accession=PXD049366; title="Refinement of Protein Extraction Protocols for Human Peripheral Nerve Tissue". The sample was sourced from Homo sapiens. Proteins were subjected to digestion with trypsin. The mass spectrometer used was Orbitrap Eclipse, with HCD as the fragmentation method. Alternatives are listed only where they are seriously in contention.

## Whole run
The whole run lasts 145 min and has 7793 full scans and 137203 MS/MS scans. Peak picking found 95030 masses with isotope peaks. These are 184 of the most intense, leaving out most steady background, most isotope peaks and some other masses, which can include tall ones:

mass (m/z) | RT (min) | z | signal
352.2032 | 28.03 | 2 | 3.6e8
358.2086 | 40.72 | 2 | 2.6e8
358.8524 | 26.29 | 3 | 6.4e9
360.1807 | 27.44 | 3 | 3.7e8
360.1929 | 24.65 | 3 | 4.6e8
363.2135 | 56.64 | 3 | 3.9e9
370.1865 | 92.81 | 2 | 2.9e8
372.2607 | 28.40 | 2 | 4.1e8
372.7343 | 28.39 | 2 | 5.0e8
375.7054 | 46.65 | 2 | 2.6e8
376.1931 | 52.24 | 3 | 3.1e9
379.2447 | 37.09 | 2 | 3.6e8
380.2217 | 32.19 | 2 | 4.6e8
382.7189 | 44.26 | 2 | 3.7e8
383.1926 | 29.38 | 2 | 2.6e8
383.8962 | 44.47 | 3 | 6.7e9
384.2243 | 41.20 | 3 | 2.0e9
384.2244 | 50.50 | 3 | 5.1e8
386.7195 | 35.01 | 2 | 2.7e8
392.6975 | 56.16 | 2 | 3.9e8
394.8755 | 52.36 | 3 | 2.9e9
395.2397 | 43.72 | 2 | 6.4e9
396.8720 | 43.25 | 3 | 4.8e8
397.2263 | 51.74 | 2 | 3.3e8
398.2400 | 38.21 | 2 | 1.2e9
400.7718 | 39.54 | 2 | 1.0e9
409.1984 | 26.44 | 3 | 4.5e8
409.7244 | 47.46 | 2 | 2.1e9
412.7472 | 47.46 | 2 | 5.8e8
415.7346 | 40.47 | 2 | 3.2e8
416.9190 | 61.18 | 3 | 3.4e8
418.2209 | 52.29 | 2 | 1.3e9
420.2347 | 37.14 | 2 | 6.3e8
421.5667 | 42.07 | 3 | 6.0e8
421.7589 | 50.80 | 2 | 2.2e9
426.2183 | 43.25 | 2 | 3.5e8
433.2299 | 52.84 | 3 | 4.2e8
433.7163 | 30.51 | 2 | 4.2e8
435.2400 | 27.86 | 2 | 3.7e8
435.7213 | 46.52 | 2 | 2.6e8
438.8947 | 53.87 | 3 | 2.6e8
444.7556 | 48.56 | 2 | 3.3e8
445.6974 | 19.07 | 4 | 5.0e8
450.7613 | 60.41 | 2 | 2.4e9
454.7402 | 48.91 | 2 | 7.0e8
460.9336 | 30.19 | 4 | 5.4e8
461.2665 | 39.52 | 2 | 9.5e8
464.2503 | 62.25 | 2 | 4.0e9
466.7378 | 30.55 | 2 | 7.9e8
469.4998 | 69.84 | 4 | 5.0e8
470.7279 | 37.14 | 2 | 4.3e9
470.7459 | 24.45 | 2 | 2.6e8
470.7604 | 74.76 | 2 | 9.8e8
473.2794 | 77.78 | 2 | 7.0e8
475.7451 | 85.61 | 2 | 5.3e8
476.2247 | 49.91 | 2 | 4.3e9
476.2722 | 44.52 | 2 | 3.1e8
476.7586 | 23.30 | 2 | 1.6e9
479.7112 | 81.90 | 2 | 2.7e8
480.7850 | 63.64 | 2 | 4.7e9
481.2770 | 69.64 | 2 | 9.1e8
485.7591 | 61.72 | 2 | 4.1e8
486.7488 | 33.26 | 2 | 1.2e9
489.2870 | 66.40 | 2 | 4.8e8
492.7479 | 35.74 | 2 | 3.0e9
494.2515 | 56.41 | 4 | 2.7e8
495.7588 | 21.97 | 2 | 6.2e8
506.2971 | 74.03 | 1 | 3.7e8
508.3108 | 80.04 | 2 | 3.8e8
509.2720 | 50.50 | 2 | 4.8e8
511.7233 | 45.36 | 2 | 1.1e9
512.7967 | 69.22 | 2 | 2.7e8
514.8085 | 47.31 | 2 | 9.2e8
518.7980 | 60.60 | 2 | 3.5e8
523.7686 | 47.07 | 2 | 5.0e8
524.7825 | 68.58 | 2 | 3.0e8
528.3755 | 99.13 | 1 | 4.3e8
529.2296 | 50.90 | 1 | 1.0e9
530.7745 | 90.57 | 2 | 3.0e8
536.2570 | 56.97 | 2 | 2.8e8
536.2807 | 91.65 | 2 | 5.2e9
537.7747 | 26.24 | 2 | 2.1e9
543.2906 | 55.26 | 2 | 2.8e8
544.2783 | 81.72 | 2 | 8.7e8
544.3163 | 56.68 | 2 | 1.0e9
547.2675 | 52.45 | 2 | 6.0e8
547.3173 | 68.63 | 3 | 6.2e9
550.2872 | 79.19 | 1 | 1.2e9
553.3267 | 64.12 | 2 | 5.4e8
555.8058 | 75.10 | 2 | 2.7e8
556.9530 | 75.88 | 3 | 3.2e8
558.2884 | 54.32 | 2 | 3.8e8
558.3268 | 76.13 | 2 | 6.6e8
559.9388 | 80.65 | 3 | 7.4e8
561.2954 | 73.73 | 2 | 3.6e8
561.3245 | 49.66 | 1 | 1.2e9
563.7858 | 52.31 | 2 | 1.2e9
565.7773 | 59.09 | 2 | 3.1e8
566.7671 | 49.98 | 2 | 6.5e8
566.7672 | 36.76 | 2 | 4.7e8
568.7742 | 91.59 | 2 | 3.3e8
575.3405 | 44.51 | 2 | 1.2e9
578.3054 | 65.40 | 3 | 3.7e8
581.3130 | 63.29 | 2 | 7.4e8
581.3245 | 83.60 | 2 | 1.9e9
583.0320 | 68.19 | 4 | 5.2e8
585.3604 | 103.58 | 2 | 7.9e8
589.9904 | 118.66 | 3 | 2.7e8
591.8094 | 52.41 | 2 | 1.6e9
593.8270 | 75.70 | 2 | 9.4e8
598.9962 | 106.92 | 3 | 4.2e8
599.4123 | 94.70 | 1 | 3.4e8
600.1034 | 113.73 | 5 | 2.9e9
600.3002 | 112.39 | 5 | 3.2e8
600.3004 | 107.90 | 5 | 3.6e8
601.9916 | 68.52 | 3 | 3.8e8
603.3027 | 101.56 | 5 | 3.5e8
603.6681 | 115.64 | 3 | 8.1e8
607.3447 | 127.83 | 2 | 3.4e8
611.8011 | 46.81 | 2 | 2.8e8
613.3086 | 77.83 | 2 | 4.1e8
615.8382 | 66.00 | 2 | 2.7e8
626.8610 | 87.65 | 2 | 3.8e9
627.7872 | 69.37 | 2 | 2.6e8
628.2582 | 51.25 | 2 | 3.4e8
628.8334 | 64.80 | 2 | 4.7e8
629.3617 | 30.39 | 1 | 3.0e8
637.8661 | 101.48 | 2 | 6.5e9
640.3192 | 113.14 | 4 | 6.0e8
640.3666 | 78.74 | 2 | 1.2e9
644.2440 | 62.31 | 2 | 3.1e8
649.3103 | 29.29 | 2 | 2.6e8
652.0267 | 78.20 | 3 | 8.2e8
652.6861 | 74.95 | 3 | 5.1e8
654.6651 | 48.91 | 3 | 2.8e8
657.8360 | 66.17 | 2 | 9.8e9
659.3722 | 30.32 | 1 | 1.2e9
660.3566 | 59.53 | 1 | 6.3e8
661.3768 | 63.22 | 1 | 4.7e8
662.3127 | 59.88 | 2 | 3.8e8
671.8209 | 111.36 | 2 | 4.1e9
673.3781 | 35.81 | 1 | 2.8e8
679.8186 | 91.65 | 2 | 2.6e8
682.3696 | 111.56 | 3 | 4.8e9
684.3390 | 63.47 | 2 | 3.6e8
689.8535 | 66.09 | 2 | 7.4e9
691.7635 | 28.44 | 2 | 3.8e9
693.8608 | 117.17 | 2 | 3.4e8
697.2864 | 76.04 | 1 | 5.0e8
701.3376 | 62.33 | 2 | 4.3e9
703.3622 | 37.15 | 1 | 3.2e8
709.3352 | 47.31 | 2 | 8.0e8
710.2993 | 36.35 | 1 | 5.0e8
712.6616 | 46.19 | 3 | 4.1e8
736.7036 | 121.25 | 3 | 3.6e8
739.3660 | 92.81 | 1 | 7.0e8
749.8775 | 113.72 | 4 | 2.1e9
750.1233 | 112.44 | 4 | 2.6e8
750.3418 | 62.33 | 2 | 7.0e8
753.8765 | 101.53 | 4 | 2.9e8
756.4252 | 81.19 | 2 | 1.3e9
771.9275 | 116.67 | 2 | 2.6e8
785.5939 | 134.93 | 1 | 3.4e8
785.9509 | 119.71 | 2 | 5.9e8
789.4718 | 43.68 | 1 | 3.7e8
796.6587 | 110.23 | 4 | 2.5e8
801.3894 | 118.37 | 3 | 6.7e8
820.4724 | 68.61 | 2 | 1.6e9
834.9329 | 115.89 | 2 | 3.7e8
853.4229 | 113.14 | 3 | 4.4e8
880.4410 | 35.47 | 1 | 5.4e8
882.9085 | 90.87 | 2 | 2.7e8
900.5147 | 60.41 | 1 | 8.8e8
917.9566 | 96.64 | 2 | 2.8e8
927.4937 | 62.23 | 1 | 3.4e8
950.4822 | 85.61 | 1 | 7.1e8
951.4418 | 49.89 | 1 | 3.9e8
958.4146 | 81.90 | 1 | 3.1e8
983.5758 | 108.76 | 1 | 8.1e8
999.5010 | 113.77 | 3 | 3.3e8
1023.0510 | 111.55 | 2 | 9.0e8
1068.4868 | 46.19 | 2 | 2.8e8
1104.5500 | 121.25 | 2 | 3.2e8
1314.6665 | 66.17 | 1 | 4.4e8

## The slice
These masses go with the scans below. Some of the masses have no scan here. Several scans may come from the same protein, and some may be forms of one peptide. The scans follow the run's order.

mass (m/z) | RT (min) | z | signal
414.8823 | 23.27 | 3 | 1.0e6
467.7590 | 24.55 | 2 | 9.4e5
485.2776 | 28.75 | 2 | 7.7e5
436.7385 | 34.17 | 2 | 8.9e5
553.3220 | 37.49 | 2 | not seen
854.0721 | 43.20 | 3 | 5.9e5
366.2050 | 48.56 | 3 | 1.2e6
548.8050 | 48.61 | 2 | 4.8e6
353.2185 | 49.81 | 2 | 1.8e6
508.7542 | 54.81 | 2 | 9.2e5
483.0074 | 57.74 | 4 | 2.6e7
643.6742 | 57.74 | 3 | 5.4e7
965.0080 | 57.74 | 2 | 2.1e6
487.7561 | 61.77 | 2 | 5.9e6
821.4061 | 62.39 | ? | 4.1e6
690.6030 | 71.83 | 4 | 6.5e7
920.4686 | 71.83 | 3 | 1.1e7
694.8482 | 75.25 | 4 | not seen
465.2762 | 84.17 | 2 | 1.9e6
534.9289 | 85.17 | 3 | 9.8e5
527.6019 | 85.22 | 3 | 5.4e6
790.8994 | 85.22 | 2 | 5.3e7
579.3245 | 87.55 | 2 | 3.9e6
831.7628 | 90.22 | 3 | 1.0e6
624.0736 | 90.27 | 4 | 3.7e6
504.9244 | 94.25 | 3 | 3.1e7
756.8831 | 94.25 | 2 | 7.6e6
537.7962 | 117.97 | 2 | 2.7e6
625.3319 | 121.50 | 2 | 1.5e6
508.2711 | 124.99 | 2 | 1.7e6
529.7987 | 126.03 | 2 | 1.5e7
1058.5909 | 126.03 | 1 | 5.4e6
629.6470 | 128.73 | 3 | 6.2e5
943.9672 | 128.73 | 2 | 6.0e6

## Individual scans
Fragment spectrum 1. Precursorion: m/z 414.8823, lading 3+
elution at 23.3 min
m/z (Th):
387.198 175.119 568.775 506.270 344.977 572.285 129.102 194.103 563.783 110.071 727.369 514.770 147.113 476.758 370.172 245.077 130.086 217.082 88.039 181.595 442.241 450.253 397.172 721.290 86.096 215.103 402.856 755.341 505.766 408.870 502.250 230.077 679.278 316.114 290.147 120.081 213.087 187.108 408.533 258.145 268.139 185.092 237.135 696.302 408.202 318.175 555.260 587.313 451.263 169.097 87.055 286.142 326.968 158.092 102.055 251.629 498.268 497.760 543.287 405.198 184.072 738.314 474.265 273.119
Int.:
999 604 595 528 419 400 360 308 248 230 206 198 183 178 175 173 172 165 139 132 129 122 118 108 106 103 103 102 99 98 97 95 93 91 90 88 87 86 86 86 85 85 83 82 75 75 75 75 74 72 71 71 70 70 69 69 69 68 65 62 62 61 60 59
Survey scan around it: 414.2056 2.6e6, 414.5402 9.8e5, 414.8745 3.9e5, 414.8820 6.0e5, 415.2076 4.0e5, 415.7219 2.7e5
Matches:
1) VDEALQHTTTK 99%
Peak identities: 86.096 [immonium L/I] | 88.039 [immonium D] | 102.055 [immonium E] | 110.071 [immonium H] | 129.102 [y1-H2O] | 130.086 [y1-NH3] | 147.113 [y1] | 187.108 [a2] | 215.103 [b2] | 316.114 [int DEA] | 397.172 [b4-H2O] | 450.253 [y4] | 505.766 [y9-H2O^2] | 514.770 [y9^2] | 572.285 [y10^2] | 587.313 [y5]

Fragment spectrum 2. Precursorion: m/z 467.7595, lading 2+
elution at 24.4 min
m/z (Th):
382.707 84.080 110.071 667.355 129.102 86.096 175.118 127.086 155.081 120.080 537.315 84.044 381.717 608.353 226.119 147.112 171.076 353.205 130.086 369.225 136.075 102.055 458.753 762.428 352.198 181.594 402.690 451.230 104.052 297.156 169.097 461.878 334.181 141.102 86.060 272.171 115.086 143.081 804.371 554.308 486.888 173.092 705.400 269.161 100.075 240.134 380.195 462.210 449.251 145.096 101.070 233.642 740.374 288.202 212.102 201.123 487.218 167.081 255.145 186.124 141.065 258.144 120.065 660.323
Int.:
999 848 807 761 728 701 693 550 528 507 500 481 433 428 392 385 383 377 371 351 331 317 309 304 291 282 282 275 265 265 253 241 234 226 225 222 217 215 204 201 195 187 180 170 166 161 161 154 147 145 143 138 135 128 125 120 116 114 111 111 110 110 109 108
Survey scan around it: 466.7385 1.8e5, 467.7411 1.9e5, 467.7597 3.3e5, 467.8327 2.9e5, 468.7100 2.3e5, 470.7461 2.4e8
Matches:
1) ATGPAAPPPR 99%
Peak identities: 145.096 [a2] | 155.081 [b2-H2O] | 173.092 [b2] | 175.118 [y1] | 212.102 [b3-H2O] | 226.119 [int GPA] | 240.134 [int PAA] | 255.145 [y2-NH3] | 269.161 [y5^2] | 272.171 [y2] | 297.156 [int GPAA] | 352.198 [y3-NH3] | 353.205 [y7^2] | 369.225 [y3] | 380.195 [b5-H2O] | 381.717 [y8^2] | 449.251 [y4-NH3] | 451.230 [b6-H2O] | 458.753 [prec-H2O^2] | 537.315 [y5] | 608.353 [y6] | 705.400 [y7] | 762.428 [y8]

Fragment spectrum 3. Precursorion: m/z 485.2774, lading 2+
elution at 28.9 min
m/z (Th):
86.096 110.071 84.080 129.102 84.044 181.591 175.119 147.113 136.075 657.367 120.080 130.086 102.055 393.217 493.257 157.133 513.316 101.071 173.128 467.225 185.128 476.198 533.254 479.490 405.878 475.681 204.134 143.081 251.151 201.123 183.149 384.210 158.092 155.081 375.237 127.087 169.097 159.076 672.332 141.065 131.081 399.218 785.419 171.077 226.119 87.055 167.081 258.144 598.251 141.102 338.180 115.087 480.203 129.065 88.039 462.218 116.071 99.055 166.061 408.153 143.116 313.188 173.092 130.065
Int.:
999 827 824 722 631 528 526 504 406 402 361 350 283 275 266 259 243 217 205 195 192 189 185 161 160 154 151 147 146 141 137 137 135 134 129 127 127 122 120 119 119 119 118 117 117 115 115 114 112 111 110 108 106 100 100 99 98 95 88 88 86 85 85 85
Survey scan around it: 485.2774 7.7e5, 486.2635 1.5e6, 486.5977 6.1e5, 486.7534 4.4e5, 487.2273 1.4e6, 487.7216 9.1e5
Matches:
1) LAQGSPAVAR 90%
Peak identities: 84.044 [immonium Q-NH3] | 86.096 [immonium L/I] | 101.071 [immonium Q] | 157.133 [a2] | 158.092 [y1-NH3] | 175.119 [y1] | 185.128 [b2] | 313.188 [b3] | 384.210 [y8-H2O^2] | 393.217 [y8^2] | 513.316 [y5] | 657.367 [y7] | 785.419 [y8]

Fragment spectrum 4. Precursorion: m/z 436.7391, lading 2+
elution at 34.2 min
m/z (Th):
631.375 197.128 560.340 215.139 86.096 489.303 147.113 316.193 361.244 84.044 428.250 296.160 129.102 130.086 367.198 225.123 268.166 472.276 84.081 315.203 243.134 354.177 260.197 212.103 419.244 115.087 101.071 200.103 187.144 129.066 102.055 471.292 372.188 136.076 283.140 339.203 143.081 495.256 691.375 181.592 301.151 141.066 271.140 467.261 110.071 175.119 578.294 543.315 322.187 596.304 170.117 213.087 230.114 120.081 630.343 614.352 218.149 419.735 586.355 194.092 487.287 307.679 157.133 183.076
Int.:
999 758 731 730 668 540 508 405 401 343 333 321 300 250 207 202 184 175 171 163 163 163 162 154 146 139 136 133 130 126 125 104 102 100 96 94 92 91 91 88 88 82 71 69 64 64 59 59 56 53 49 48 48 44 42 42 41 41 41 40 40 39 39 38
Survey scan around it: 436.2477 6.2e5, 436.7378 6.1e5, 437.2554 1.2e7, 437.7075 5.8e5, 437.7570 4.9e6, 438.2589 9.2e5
Matches:
1) ELDTVPAK 95%
Peak identities: 84.044 [immonium E-H2O] | 84.081 [immonium K-NH3] | 86.096 [immonium L/I] | 102.055 [a1] | 129.102 [y1-H2O] | 130.086 [y1-NH3] | 147.113 [y1] | 215.139 [a2] | 218.149 [y2] | 225.123 [b2-H2O] | 243.134 [b2] | 268.166 [int VPA] | 315.203 [y3] | 630.343 [y6]

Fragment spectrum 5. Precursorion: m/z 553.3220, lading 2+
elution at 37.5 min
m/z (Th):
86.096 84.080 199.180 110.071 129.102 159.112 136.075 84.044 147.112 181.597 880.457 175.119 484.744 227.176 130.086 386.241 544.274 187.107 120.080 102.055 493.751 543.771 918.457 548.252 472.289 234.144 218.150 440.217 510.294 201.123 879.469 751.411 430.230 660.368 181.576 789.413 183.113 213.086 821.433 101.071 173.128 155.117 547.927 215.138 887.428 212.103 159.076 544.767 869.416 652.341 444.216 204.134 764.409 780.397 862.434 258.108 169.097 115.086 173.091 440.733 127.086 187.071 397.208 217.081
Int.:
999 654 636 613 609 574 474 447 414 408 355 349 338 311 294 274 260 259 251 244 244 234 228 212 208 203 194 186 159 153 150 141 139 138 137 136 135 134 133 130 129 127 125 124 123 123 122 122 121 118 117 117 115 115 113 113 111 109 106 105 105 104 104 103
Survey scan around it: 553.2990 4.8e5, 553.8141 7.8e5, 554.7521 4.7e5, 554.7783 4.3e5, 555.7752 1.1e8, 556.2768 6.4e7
Matches:
1) LLVVNHPDAK 98%
Peak identities: 84.080 [immonium K-NH3] | 86.096 [immonium L/I] | 110.071 [immonium H] | 129.102 [y1-H2O] | 130.086 [y1-NH3] | 147.112 [y1] | 199.180 [a2] | 201.123 [y2-NH3] | 218.150 [y2] | 227.176 [b2] | 430.230 [y4] | 780.397 [y7] | 862.434 [y8-NH3] | 879.469 [y8]

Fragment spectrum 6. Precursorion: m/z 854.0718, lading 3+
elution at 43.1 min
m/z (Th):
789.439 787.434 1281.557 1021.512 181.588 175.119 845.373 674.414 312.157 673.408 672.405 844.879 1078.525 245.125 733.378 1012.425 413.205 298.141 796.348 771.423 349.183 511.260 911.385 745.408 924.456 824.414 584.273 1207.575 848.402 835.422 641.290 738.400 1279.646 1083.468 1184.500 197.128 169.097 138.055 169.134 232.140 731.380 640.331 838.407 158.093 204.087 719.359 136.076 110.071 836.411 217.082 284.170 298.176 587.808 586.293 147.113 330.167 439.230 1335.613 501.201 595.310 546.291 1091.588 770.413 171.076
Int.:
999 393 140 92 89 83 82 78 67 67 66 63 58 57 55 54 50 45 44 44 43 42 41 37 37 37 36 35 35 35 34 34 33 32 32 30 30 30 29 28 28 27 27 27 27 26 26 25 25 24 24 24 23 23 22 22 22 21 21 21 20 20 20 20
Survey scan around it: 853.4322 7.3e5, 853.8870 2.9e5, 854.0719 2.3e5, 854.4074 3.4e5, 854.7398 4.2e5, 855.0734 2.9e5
Matches:
1) PAEKPAETPVATSPTATDSTSGDSSR 90%
Peak identities: 158.093 [y1-NH3] | 169.097 [b2] | 175.119 [y1] | 245.125 [y2-NH3] | 298.141 [b3] | 298.176 [int TPV] | 349.183 [y3] | 546.291 [b11^2] | 587.808 [b12-H2O^2] | 595.310 [int PAETPV] | 640.331 [b13^2] | 641.290 [y13^2] | 796.348 [y8] | 824.414 [b8] | 848.402 [prec-NH3^3] | 911.385 [y9] | 1012.425 [y10] | 1083.468 [y11] | 1091.588 [b11] | 1184.500 [y12] | 1279.646 [b13] | 1281.557 [y13]

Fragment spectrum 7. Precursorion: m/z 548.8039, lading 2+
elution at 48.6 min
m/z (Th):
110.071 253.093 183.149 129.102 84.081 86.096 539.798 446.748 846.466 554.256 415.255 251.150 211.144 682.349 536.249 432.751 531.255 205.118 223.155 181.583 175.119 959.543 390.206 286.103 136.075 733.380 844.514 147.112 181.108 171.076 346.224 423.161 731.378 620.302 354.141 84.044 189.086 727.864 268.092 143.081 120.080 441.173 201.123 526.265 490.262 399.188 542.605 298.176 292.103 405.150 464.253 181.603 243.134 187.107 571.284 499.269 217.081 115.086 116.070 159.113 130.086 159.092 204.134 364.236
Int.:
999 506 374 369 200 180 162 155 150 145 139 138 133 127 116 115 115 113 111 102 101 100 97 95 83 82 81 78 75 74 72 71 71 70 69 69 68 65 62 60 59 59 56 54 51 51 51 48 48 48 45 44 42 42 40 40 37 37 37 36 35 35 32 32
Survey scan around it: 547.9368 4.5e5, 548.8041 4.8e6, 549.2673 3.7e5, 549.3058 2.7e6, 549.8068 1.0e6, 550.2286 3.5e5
Matches:
1) HDTSLKPISV 99%
Peak identities: 84.081 [immonium K-NH3] | 86.096 [immonium L/I] | 110.071 [immonium H] | 171.076 [int TS-H2O] | 183.149 [int PI-CO] | 187.107 [y2-H2O] | 189.086 [int TS] | 201.123 [int SL] | 205.118 [y2] | 211.144 [int PI] | 217.081 [int DT] | 253.093 [b2] | 298.176 [int PIS] | 354.141 [b3] | 390.206 [b7^2] | 415.255 [y4] | 423.161 [b4-H2O] | 441.173 [b4] | 446.748 [b8^2] | 490.262 [b9^2] | 526.265 [a5] | 536.249 [b5-H2O] | 539.798 [prec-H2O^2] | 554.256 [b5] | 682.349 [b6] | 844.514 [y8] | 959.543 [y9]

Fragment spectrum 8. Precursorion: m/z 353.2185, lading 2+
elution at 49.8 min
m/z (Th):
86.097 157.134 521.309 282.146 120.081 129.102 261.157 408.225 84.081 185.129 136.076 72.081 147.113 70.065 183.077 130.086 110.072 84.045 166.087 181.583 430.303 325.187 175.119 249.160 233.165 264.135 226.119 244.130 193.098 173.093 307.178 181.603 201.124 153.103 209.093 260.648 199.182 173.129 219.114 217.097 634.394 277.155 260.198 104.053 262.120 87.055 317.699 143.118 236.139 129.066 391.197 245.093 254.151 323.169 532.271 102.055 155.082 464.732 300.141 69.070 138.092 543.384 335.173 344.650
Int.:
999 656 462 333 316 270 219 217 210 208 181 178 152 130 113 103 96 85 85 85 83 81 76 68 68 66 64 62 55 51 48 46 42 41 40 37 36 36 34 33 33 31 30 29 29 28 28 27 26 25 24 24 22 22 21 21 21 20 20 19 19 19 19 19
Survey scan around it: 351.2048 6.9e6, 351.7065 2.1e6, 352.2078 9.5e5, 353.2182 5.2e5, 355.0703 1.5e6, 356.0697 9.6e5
Matches:
1) AILGGFK 90%
Peak identities: 84.081 [immonium K-NH3] | 86.097 [immonium L/I] | 120.081 [immonium F] | 129.102 [y1-H2O] | 130.086 [y1-NH3] | 147.113 [y1] | 157.134 [a2] | 185.129 [b2] | 261.157 [y5^2] | 262.120 [int GGF] | 277.155 [y2-NH3] | 317.699 [y6^2] | 391.197 [y4-NH3] | 408.225 [y4] | 521.309 [y5] | 634.394 [y6]

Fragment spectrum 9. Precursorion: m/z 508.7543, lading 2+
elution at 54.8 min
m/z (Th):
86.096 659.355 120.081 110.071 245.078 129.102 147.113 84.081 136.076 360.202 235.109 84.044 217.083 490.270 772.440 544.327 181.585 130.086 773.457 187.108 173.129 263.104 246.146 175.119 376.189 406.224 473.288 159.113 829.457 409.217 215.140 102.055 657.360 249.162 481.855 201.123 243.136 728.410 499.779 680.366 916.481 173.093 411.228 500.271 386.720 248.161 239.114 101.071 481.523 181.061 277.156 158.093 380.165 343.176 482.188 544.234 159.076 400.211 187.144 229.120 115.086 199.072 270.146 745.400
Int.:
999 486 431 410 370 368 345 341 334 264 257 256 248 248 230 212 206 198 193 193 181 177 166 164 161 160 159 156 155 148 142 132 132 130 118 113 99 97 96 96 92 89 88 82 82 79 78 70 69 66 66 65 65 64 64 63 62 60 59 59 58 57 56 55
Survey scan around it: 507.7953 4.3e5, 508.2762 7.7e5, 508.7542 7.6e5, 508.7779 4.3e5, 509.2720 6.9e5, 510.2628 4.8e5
Matches:
1) DEIDAIGGAR 99%
Peak identities: 84.044 [immonium E-H2O] | 86.096 [immonium L/I] | 102.055 [immonium E] | 158.093 [y1-NH3] | 175.119 [y1] | 217.083 [a2] | 245.078 [b2] | 343.176 [y4-NH3] | 360.202 [y4] | 386.720 [y8^2] | 473.288 [y5] | 544.234 [b5] | 544.327 [y6] | 659.355 [y7] | 772.440 [y8]

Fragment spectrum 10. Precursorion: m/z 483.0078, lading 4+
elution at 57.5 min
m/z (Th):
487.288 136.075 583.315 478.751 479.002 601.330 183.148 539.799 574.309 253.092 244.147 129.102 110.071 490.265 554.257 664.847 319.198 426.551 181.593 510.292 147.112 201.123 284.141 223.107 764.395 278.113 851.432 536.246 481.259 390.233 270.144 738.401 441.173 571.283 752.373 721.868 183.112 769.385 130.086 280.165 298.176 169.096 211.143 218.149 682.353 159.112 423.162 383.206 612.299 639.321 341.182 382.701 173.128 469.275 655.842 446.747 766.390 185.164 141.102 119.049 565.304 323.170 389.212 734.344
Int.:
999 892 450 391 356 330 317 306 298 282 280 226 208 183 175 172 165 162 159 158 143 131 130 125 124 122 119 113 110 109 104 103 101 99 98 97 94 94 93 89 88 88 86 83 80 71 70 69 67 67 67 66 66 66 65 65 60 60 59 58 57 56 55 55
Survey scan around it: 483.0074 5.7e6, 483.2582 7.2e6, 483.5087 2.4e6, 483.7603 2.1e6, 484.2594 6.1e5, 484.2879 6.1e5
Against scan 7, the neutral mass is about 832.41 Da heavier. Shared peaks include scan 7's b2, b4, b5, b6, b8^2 and b9^2.
Matches:
1) HDTSLKPISVSYNPATAK 99%
Peak identities: 110.071 [immonium H] | 129.102 [y1-H2O] | 130.086 [y1-NH3] | 136.075 [immonium Y] | 141.102 [int PA-CO] | 147.112 [y1] | 169.096 [int PA] | 183.148 [int PI-CO] | 201.123 [y2-NH3] | 211.143 [int PI] | 218.149 [y2] | 244.147 [y5^2] | 253.092 [b2] | 270.144 [int PAT] | 278.113 [int YN] | 280.165 [int PIS-H2O] | 298.176 [int PIS] | 319.198 [y3] | 341.182 [int PATA] | 382.701 [y7^2] | 389.212 [b11^3] | 390.233 [y4] | 423.162 [b4-H2O] | 441.173 [b4] | 446.747 [b8^2] | 469.275 [y5-H2O] | 478.751 [prec-NH3^4] | 479.002 [prec-NH3^4 M+1] | 481.259 [b9-H2O^2] | 487.288 [y5] | 490.265 [b9^2] | 536.246 [b5-H2O] | 539.799 [b10^2] | 554.257 [b5] | 574.309 [b11-H2O^2] | 583.315 [b11^2] | 601.330 [y6] | 655.842 [b12-H2O^2] | 664.847 [b12^2] | 682.353 [b6] | 721.868 [b13^2] | 764.395 [y7] | 851.432 [y8]

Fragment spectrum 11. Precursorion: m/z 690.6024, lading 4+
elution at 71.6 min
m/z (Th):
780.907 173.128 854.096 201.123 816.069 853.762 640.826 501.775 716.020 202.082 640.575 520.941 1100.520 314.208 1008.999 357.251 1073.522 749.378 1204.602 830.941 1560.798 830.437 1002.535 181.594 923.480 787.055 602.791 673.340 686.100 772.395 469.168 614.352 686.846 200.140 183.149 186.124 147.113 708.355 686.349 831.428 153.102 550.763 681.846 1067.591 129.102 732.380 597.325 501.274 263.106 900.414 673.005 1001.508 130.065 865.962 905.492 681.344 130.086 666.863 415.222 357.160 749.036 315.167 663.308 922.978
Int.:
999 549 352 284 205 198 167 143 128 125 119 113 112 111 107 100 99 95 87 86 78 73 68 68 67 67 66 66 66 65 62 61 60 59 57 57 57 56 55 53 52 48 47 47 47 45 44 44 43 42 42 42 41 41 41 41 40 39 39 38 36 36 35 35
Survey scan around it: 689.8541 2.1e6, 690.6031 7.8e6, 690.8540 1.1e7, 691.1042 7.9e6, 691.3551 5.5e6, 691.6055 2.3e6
Matches:
1) SLLSNVEGDNAVPMQHNNRPTQPLK 99%
Peak identities: 129.102 [y1-H2O] | 130.086 [y1-NH3] | 147.113 [y1] | 173.128 [a2] | 201.123 [b2] | 202.082 [int SN] | 314.208 [b3] | 315.167 [int LSN] | 357.160 [int PMQ] | 357.251 [y3] | 520.941 [y13^3] | 597.325 [b6-NH3] | 614.352 [b6] | 640.575 [y23^4] | 640.826 [y23^4 M+1] | 666.863 [y11^2] | 673.005 [y18^3] | 673.340 [y18^3 M+1] | 686.100 [prec-H2O^4] | 686.349 [prec-NH3^4] | 716.020 [y19^3] | 732.380 [y12^2] | 749.036 [y20^3] | 772.395 [y13-NH3^2] | 780.907 [y13^2] | 787.055 [y21^3] | 816.069 [y22^3] | 830.437 [y14^2] | 830.941 [y14^2 M+1] | 853.762 [y23^3] | 854.096 [y23^3 M+1] | 865.962 [y15^2] | 922.978 [y16^2] | 923.480 [y16^2 M+1] | 1008.999 [y18^2] | 1067.591 [y9] | 1073.522 [y19^2] | 1100.520 [b11] | 1560.798 [y13]

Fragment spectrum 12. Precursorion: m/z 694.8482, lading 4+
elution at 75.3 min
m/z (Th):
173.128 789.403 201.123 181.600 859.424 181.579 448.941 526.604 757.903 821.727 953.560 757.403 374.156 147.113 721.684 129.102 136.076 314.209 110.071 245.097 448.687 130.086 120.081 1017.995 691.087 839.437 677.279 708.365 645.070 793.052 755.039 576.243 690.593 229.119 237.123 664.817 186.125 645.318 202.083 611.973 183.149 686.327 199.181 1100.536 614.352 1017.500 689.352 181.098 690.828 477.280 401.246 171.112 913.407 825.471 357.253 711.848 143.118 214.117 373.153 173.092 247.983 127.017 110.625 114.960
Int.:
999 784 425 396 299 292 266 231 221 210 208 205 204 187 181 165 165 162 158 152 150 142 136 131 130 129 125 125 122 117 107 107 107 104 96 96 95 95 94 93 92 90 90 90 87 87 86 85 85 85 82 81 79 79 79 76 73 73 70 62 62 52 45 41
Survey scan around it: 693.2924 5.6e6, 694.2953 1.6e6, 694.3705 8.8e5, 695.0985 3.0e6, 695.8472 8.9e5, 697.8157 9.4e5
Relative to scan 11, this peptide measures about 16.98 Da heavier. Recurring here: scan 11's b2, b3, b6, b11, y1 and y3. Moved by the same mass, divided by the ion's charge: scan 11's y13^2 to 789.403, y13^3 to 526.604, y18^2 to 1017.500, y19^3 to 721.684, y22^3 to 821.727.
Matches:
1) SLLSNVEGDNAVPM(+15.99)QHN(+0.98)NRPTQPLK 75%
2) SLLSNVEGDNAVPM(+15.99)Q(+0.98)HNNRPTQPLK 10%
Peak identities (first sequence): 110.071 [immonium H] | 129.102 [y1-H2O] | 130.086 [y1-NH3] | 143.118 [int AV-CO] | 147.113 [y1] | 171.112 [int AV] | 173.128 [a2] | 201.123 [b2] | 202.083 [int SN] | 229.119 [int VE] | 245.097 [int PM(+15.99)] | 314.209 [b3] | 357.253 [y3] | 373.153 [int PM(+15.99)Q] | 401.246 [b4] | 477.280 [y8^2] | 526.604 [y13^3] | 614.352 [b6] | 690.593 [prec-NH3^4] | 721.684 [y19^3] | 757.403 [y13-CH4SO^2] | 757.903 [y13-CH4SO^2 M+1] | 789.403 [y13^2] | 821.727 [y22^3] | 859.424 [y23^3] | 953.560 [y8] | 1017.500 [y18^2] | 1017.995 [y18^2 M+1] | 1100.536 [b11]

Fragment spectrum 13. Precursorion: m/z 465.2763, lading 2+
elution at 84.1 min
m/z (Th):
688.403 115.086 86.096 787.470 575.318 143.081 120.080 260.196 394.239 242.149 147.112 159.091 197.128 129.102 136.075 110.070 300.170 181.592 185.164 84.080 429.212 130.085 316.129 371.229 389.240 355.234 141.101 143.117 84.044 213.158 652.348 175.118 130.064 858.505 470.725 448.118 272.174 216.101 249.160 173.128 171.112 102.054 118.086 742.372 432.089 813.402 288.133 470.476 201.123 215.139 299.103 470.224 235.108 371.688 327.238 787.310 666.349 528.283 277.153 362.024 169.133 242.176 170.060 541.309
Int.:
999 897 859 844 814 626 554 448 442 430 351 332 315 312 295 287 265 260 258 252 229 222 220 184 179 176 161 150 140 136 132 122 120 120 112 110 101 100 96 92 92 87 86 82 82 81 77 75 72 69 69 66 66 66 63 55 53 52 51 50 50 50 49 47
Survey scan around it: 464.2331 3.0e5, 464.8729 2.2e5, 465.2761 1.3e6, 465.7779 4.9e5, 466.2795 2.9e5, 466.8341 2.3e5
Matches:
1) AAVLWELK 99%
Peak identities: 84.044 [immonium E-H2O] | 84.080 [immonium K-NH3] | 86.096 [immonium L/I] | 102.054 [immonium E] | 115.086 [a2] | 129.102 [y1-H2O] | 130.085 [y1-NH3] | 143.081 [b2] | 143.117 [int AV-CO] | 147.112 [y1] | 159.091 [immonium W] | 171.112 [int AV] | 185.164 [int VL-CO] | 213.158 [int VL] | 242.149 [b3] | 260.196 [y2] | 272.174 [int LW-CO] | 288.133 [int WE-CO] | 300.170 [int LW] | 316.129 [int WE] | 327.238 [a4] | 355.234 [b4] | 371.229 [y3-H2O] | 389.240 [y3] | 394.239 [y6^2] | 429.212 [int LWE] | 528.283 [int VLWE] | 541.309 [b5] | 575.318 [y4] | 652.348 [b6-H2O] | 688.403 [y5] | 787.470 [y6] | 858.505 [y7]

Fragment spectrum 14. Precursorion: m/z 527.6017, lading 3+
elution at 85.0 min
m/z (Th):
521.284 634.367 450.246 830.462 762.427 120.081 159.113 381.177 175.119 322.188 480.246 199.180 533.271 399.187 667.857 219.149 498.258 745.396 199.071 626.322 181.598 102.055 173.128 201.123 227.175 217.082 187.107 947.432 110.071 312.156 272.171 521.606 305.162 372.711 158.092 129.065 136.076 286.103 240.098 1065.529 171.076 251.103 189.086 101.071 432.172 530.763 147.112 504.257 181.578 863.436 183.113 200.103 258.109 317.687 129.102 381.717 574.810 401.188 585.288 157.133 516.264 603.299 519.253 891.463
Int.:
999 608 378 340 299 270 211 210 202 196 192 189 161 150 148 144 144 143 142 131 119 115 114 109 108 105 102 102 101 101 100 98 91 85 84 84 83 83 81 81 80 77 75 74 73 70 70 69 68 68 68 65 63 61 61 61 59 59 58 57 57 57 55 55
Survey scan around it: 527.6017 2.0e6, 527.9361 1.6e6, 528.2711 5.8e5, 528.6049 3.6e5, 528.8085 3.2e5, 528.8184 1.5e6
Matches:
1) ESISVSSEQLAQFR 99%
Peak identities: 101.071 [immonium Q] | 102.055 [a1] | 120.081 [immonium F] | 158.092 [y1-NH3] | 159.113 [int SV-CO] | 173.128 [int SI-CO] | 175.119 [y1] | 183.113 [int SI-H2O] | 187.107 [int SV] | 189.086 [a2] | 199.071 [b2-H2O] | 200.103 [int AQ] | 201.123 [int SI] | 217.082 [b2] | 240.098 [int EQ-H2O] | 258.109 [int EQ] | 305.162 [y2-NH3] | 312.156 [b3-H2O] | 317.687 [y5^2] | 322.188 [y2] | 381.717 [y6^2] | 399.187 [b4-H2O] | 432.172 [int SSEQ] | 450.246 [y3] | 498.258 [b5-H2O] | 504.257 [y4-NH3] | 516.264 [b5] | 521.284 [y4] | 533.271 [y9^2] | 585.288 [b6-H2O] | 603.299 [b6] | 626.322 [y11^2] | 634.367 [y5] | 745.396 [y6-NH3] | 762.427 [y6] | 891.463 [y7] | 947.432 [b9] | 1065.529 [y9]

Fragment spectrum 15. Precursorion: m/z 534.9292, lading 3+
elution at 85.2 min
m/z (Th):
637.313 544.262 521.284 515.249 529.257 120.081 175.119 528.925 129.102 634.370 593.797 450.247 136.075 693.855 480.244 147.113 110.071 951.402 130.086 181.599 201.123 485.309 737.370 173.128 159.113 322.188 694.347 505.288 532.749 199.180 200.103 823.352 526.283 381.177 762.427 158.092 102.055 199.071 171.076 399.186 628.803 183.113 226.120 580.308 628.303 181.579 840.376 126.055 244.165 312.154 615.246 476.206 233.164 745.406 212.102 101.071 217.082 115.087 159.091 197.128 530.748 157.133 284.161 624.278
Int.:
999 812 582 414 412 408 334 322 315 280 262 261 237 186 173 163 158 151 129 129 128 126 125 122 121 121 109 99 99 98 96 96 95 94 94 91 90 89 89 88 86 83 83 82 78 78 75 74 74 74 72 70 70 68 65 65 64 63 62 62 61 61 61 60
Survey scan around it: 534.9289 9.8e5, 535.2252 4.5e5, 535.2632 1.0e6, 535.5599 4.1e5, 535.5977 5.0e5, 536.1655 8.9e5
Against scan 14, this peptide measures about 21.98 Da heavier. Shared peaks include that scan's b2, y1, y2, y3, y4, y5 and y6. Moved by the same mass, divided by the ion's charge: scan 14's y9^2 to 544.262, y11^2 to 637.313.
Matches:
1) ESISVSSEQLAQFR with a sodium ion in place of a proton (+21.982 Da) (unlocalised) 90%
Peak identities: 101.071 [immonium Q] | 102.055 [a1] | 120.081 [immonium F] | 158.092 [y1-NH3] | 173.128 [int SI-CO] | 175.119 [y1] | 183.113 [int SI-H2O] | 199.071 [b2-H2O] | 200.103 [int AQ] | 201.123 [int SI] | 217.082 [b2] | 312.154 [b3-H2O] | 322.188 [y2] | 399.186 [b4-H2O] | 450.247 [y3] | 521.284 [y4] | 528.925 [prec-H2O^3] | 529.257 [prec-NH3^3] | 544.262 [y9^2] | 593.797 [y10^2] | 628.303 [y11-H2O^2] | 628.803 [y11-NH3^2] | 634.370 [y5] | 637.313 [y11^2] | 693.855 [y12^2] | 737.370 [y13^2] | 745.406 [y6-NH3] | 762.427 [y6] | 823.352 [b8-H2O] | 951.402 [b9-H2O]

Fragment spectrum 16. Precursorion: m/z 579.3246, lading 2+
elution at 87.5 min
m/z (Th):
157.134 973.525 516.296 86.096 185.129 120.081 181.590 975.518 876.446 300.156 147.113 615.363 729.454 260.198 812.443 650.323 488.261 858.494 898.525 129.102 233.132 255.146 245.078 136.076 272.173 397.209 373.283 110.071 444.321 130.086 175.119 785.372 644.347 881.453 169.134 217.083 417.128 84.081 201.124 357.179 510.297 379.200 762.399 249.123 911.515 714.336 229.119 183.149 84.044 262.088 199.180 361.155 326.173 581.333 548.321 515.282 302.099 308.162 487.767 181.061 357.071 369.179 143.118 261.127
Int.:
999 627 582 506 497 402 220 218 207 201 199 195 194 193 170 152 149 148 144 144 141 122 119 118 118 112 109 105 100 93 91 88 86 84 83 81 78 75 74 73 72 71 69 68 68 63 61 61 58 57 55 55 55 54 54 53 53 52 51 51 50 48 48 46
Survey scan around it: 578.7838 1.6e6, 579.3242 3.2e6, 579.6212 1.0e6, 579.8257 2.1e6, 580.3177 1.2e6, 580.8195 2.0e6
Matches:
1) ALDEGDIALLK 99%
Peak identities: 84.044 [immonium E-H2O] | 84.081 [immonium K-NH3] | 86.096 [immonium L/I] | 129.102 [y1-H2O] | 130.086 [y1-NH3] | 147.113 [y1] | 157.134 [a2] | 185.129 [b2] | 201.124 [int LD-CO] | 217.083 [int DE-CO] | 229.119 [int LD] | 245.078 [int DE] | 260.198 [y2] | 300.156 [b3] | 302.099 [int DEG] | 357.179 [int GDIA] | 373.283 [y3] | 417.128 [int DEGD] | 444.321 [y4] | 714.336 [b7] | 729.454 [y7] | 785.372 [b8] | 858.494 [y8] | 973.525 [y9]

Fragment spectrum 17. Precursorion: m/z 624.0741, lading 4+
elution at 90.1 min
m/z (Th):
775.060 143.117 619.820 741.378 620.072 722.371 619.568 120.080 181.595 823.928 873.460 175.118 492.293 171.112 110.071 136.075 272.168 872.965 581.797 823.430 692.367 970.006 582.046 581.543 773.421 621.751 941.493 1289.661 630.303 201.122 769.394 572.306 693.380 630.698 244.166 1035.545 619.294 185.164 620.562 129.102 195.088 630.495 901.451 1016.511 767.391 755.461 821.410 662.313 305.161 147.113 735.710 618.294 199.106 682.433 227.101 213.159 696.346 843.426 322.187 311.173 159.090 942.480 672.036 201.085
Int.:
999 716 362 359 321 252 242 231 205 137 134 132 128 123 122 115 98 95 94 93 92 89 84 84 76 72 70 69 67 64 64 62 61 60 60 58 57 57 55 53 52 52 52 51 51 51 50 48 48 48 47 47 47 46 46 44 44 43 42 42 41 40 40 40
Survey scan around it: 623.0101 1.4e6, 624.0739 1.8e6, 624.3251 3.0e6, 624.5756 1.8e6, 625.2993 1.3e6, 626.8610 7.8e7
Matches:
1) GITGPEGHVLSRPEELEAEAVFR 99%
Peak identities: 110.071 [immonium H] | 120.080 [immonium F] | 143.117 [a2] | 171.112 [b2] | 175.118 [y1] | 185.164 [int VL-CO] | 195.088 [int GH] | 199.106 [int PE-CO] | 201.085 [int EA] | 201.122 [int LS] | 213.159 [int VL] | 227.101 [int PE] | 244.166 [a3] | 305.161 [y2-NH3] | 311.173 [y5^2] | 322.187 [y2] | 492.293 [y4] | 581.543 [y21^4] | 581.797 [y21^4 M+1] | 582.046 [y21^4 M+2] | 619.568 [prec-H2O^4] | 619.820 [prec-NH3^4] | 620.072 [prec-NH3^4 M+1] | 692.367 [y6] | 722.371 [y19^3] | 741.378 [y20^3] | 775.060 [y21^3] | 821.410 [y7] | 823.430 [y14^2] | 823.928 [y14^2 M+1] | 872.965 [y15^2] | 873.460 [y15^2 M+1] | 901.451 [b17^2] | 941.493 [y16^2] | 970.006 [y17^2]

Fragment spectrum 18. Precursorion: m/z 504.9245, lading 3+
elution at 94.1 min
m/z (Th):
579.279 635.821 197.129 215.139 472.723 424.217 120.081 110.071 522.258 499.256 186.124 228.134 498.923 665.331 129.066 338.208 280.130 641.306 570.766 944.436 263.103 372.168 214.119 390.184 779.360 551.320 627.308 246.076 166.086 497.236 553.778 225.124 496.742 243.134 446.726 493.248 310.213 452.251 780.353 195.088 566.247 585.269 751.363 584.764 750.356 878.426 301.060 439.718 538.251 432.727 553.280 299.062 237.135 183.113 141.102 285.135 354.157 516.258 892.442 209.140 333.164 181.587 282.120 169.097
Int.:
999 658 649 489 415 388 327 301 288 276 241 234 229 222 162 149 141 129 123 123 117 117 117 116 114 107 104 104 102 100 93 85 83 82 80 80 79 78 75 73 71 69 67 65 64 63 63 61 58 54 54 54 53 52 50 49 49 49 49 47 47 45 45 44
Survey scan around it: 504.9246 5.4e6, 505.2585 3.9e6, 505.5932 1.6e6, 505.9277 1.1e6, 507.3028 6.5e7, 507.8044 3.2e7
Matches:
1) EIINVGHSFHVNF 99%
Peak identities: 110.071 [immonium H] | 120.081 [immonium F] | 166.086 [y1] | 186.124 [int NV-CO] | 195.088 [int GH] | 209.140 [int HV-CO] | 214.119 [int NV] | 215.139 [a2] | 225.124 [b2-H2O] | 228.134 [int IN] | 237.135 [int HV] | 243.134 [b2] | 263.103 [y2-NH3] | 280.130 [y2] | 282.120 [int GHS] | 285.135 [int FH] | 338.208 [b3-H2O] | 354.157 [int HSF-H2O] | 372.168 [int HSF] | 424.217 [y11^3] | 452.251 [b4-H2O] | 472.723 [y8^2] | 498.923 [prec-H2O^3] | 499.256 [b9^2] | 516.258 [y4] | 522.258 [y9^2] | 551.320 [b5-H2O] | 570.766 [y10-NH3^2] | 579.279 [y10^2] | 627.308 [y11-NH3^2] | 635.821 [y11^2] | 750.356 [y6] | 944.436 [y8]

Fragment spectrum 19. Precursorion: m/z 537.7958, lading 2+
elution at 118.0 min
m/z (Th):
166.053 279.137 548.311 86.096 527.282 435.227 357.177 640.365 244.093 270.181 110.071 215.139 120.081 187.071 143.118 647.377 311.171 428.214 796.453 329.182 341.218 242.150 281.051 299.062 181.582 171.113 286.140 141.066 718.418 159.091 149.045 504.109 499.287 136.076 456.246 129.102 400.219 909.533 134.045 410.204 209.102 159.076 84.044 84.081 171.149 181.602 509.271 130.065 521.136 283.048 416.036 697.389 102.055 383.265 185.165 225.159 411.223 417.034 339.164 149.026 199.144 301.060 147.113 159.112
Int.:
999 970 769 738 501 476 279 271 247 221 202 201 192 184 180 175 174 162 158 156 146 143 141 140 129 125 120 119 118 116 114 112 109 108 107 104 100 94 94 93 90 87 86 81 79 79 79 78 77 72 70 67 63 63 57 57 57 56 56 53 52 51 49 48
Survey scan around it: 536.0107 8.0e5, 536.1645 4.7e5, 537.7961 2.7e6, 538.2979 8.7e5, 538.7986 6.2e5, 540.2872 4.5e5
Matches:
1) ADGLAVIGVLM(+15.99) 99%
Peak identities: 86.096 [immonium L/I] | 102.055 [y1-CH4SO] | 143.118 [int GL-CO] | 159.076 [a2] | 166.053 [y1] | 171.113 [int GL] | 187.071 [b2] | 215.139 [y2-CH4SO] | 242.150 [int GLA] | 244.093 [b3] | 270.181 [int VIG] | 279.137 [y2] | 286.140 [int DGL] | 329.182 [a4] | 339.164 [b4-H2O] | 341.218 [int GLAV] | 357.177 [b4] | 383.265 [int IGVL] | 400.219 [a5] | 410.204 [b5-H2O] | 428.214 [b5] | 435.227 [y4] | 499.287 [a6] | 509.271 [b6-H2O] | 527.282 [b6] | 548.311 [y5] | 640.365 [b7] | 647.377 [y6] | 697.389 [b8] | 718.418 [y7] | 796.453 [b9] | 909.533 [b10]

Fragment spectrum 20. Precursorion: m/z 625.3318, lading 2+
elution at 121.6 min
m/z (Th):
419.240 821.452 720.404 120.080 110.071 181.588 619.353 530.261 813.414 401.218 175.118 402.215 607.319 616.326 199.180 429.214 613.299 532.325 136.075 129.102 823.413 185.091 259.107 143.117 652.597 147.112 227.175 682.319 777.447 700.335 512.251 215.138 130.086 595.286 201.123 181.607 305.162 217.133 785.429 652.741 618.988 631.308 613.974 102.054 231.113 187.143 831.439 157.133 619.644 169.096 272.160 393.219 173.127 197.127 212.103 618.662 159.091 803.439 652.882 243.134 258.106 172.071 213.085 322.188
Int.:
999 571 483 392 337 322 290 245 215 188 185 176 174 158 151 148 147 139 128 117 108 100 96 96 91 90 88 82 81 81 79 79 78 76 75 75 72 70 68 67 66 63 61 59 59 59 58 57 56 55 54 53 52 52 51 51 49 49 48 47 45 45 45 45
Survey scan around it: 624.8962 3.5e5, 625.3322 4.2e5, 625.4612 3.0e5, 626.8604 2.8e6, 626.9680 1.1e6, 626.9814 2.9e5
Matches:
1) (-17.03)-QFGLTTSIPFR 99%
Peak identities: 120.080 [immonium F] | 173.127 [int SI-CO] | 175.118 [y1] | 187.143 [int LT-CO] | 197.127 [int LT-H2O] | 201.123 [int SI] | 215.138 [int LT] | 231.113 [a2] | 259.107 [b2] | 272.160 [int GLT] | 305.162 [y2-NH3] | 322.188 [y2] | 401.218 [a4] | 402.215 [y3-NH3] | 419.240 [y3] | 429.214 [b4] | 512.251 [b5-H2O] | 530.261 [b5] | 532.325 [y4] | 613.299 [b6-H2O] | 616.326 [prec-H2O^2] | 619.353 [y5] | 631.308 [b6] | 700.335 [b7-H2O] | 720.404 [y6] | 803.439 [y7-H2O] | 813.414 [b8-H2O] | 821.452 [y7]

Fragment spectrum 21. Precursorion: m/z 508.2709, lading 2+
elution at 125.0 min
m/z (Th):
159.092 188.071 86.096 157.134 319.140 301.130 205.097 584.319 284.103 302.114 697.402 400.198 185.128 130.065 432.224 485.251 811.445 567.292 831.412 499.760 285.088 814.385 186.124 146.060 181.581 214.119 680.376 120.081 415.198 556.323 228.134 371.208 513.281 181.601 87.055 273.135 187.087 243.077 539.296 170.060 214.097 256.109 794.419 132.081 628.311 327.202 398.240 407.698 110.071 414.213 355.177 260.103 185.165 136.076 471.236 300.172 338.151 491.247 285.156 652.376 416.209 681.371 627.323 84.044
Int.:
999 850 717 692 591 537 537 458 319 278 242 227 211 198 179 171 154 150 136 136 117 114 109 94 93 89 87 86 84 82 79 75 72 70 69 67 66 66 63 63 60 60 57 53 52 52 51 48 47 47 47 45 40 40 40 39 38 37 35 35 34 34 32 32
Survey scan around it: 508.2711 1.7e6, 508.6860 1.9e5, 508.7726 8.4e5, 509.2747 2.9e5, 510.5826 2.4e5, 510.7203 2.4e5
Matches:
1) AIWNVINW 99%
Peak identities: 86.096 [immonium L/I] | 87.055 [immonium N] | 157.134 [a2] | 159.092 [immonium W] | 185.128 [b2] | 186.124 [int NV-CO] | 187.087 [y1-H2O] | 205.097 [y1] | 214.119 [int NV] | 228.134 [int IN] | 300.172 [int IW] | 301.130 [y2-H2O] | 302.114 [y2-NH3] | 319.140 [y2] | 327.202 [int NVI] | 371.208 [b3] | 400.198 [int WNV] | 414.213 [y3-H2O] | 415.198 [y3-NH3] | 432.224 [y3] | 485.251 [b4] | 499.760 [prec-NH3^2] | 513.281 [y4-H2O] | 556.323 [a5] | 567.292 [b5-NH3] | 584.319 [b5] | 628.311 [y5-NH3] | 680.376 [b6-NH3] | 697.402 [b6] | 794.419 [b7-NH3] | 811.445 [b7] | 814.385 [y6-NH3] | 831.412 [y6]

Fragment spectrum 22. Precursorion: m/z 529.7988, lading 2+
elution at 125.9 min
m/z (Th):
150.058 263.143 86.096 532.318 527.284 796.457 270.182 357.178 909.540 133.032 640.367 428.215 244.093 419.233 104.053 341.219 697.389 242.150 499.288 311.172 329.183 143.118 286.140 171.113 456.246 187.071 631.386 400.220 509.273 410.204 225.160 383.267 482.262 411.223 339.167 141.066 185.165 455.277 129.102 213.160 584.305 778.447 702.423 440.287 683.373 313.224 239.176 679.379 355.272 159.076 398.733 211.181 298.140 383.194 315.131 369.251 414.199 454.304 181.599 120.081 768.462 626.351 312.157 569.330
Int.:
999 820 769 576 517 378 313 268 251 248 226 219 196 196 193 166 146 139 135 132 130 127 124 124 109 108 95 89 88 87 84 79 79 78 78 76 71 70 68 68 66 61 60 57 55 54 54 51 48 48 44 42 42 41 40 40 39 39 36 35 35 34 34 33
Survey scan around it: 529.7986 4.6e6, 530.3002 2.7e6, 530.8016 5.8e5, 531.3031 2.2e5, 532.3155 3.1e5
Against scan 19, this peptide measures about 15.99 Da lighter. Recurring here: scan 19's b3, b4, b5, b6, b7, b8, b9 and b10. Moved by the same mass: that scan's y1 to 150.058, y2 to 263.143, y4 to 419.233, y5 to 532.318, y6 to 631.386.
Matches:
1) ADGLAVIGVLM 99%
Peak identities: 86.096 [immonium L/I] | 104.053 [immonium M] | 143.118 [int GL-CO] | 150.058 [y1] | 159.076 [a2] | 171.113 [int GL] | 185.165 [int VI-CO] | 187.071 [b2] | 213.160 [int VI] | 242.150 [int GLA] | 244.093 [b3] | 263.143 [y2] | 270.182 [int VIG] | 286.140 [int DGL] | 329.183 [a4] | 339.167 [b4-H2O] | 341.219 [int GLAV] | 357.178 [b4] | 369.251 [int VIGV] | 383.267 [int IGVL] | 400.220 [a5] | 410.204 [b5-H2O] | 419.233 [y4] | 428.215 [b5] | 499.288 [a6] | 509.273 [b6-H2O] | 527.284 [b6] | 532.318 [y5] | 631.386 [y6] | 640.367 [b7] | 679.379 [b8-H2O] | 697.389 [b8] | 702.423 [y7] | 768.462 [a9] | 778.447 [b9-H2O] | 796.457 [b9] | 909.540 [b10]

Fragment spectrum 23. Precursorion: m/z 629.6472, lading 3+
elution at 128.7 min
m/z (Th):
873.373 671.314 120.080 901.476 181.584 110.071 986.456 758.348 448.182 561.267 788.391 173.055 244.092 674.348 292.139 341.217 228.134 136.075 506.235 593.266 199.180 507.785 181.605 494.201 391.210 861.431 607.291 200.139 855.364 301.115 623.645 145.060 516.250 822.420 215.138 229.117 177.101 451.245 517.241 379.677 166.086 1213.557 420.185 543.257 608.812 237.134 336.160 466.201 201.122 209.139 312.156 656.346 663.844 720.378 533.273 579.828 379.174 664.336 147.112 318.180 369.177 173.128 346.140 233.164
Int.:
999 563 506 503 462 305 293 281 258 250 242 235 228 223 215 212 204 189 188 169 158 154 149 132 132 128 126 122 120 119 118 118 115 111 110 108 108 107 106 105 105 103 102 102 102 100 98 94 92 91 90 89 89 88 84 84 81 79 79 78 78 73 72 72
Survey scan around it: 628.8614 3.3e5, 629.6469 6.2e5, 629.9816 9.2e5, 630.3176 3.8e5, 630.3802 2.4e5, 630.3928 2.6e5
Matches:
1) DGAGFLINLIDSPGHVDF 99%
Peak identities: 110.071 [immonium H] | 120.080 [immonium F] | 145.060 [a2] | 166.086 [y1] | 173.055 [b2] | 200.139 [int IN-CO] | 201.122 [int ID-CO] | 209.139 [int HV-CO] | 228.134 [int IN] | 229.117 [int ID] | 237.134 [int HV] | 244.092 [b3] | 292.139 [int PGH] | 301.115 [b4] | 318.180 [int GFL] | 336.160 [y6^2] | 341.217 [int LIN] | 379.174 [int SPGH] | 379.677 [y7^2] | 391.210 [int PGHV] | 420.185 [a5] | 448.182 [b5] | 506.235 [int PGHVD] | 517.241 [y4] | 533.273 [a6] | 543.257 [b6-H2O] | 561.267 [b6] | 607.291 [y11^2] | 623.645 [prec-H2O^3] | 656.346 [b7-H2O] | 663.844 [y12^2] | 671.314 [y6] | 674.348 [b7] | 720.378 [y13^2] | 758.348 [y7] | 788.391 [b8] | 822.420 [y15^2] | 855.364 [y8-H2O] | 861.431 [b17^2] | 873.373 [y8] | 901.476 [b9] | 986.456 [y9]

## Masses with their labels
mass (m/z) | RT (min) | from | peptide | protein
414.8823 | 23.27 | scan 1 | VDEALQHTTTK | LAMA2
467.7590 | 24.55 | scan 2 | ATGPAAPPPR | SYNM
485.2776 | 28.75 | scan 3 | LAQGSPAVAR | SH3PXD2A
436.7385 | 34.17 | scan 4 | ELDTVPAK | SH3PXD2A
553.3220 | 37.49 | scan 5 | LLVVNHPDAK | PON1
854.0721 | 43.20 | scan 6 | PAEKPAETPVATSPTATDSTSGDSSR | RAD23B
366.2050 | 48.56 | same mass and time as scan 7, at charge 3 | HDTSLKPISV | CA1
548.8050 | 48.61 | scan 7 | HDTSLKPISV | CA1
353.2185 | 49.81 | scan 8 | AILGGFK | ADH1A
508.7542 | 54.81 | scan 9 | DEIDAIGGAR | PSMC2
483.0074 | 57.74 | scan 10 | HDTSLKPISVSYNPATAK | CA1
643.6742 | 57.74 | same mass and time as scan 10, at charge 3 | HDTSLKPISVSYNPATAK | CA1
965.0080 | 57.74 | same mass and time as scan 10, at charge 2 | HDTSLKPISVSYNPATAK | CA1
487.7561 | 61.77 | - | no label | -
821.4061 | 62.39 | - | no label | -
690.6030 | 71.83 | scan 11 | SLLSNVEGDNAVPMQHNNRPTQPLK | CA1
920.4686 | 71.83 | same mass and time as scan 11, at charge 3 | SLLSNVEGDNAVPMQHNNRPTQPLK | CA1
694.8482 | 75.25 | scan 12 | SLLSNVEGDNAVPM(+15.99)QHN(+0.98)NRPTQPLK (site uncertain) | CA1
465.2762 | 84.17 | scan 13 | AAVLWELK | ADH1A (or a close relative)
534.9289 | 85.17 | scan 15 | ESISVSSEQLAQFR plus a sodium ion in place of a proton (+21.982 Da), site not determined | CA1
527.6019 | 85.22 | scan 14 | ESISVSSEQLAQFR | CA1
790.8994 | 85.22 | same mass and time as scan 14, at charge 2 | ESISVSSEQLAQFR | CA1
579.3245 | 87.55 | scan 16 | ALDEGDIALLK | PSMC2
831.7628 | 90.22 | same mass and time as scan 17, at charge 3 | GITGPEGHVLSRPEELEAEAVFR | DPYSL3
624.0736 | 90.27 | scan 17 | GITGPEGHVLSRPEELEAEAVFR | DPYSL3
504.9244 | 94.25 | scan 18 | EIINVGHSFHVNF | CA1
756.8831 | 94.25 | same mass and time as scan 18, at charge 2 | EIINVGHSFHVNF | CA1
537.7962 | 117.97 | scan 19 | ADGLAVIGVLM(+15.99) | CA1
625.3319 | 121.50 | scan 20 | (-17.03)-QFGLTTSIPFR | LAMA2
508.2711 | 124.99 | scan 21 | AIWNVINW | SOD2
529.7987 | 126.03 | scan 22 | ADGLAVIGVLM | CA1
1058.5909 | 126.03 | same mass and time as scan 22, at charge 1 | ADGLAVIGVLM | CA1
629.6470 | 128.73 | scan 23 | DGAGFLINLIDSPGHVDF | EEF2
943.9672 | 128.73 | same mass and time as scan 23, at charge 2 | DGAGFLINLIDSPGHVDF | EEF2

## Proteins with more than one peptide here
- Scans 1 and 20: 2 peptides of Laminin subunit alpha-2 (LAMA2, P24043). These scans cover residues 1198-1208 and 3075-3085 of its 3122 residues.
- Scans 3 and 4: 2 peptides of SH3 and PX domain-containing protein 2A (SH3PXD2A, Q5TCZ1). These scans cover residues 402-411 and 908-915 of its 1133 residues.
- Scans 7, 10, 11, 12, 14, 15, 18, 19 and 22: 6 peptides of Carbonic anhydrase 1 (CA1, P00915). These scans cover residues 41-71, 139-149 and 215-253 of its 261 residues.
- Scans 8 and 13: 2 peptides of Alcohol dehydrogenase 1A (ADH1A, P07327). These scans cover residues 12-19 and 318-324 of its 375 residues. 1 of the peptides could also come from a close relative.
- Scans 9 and 16: 2 peptides of 26S proteasome regulatory subunit 7 (PSMC2, P35998). These scans cover residues 24-34 and 275-284 of its 433 residues.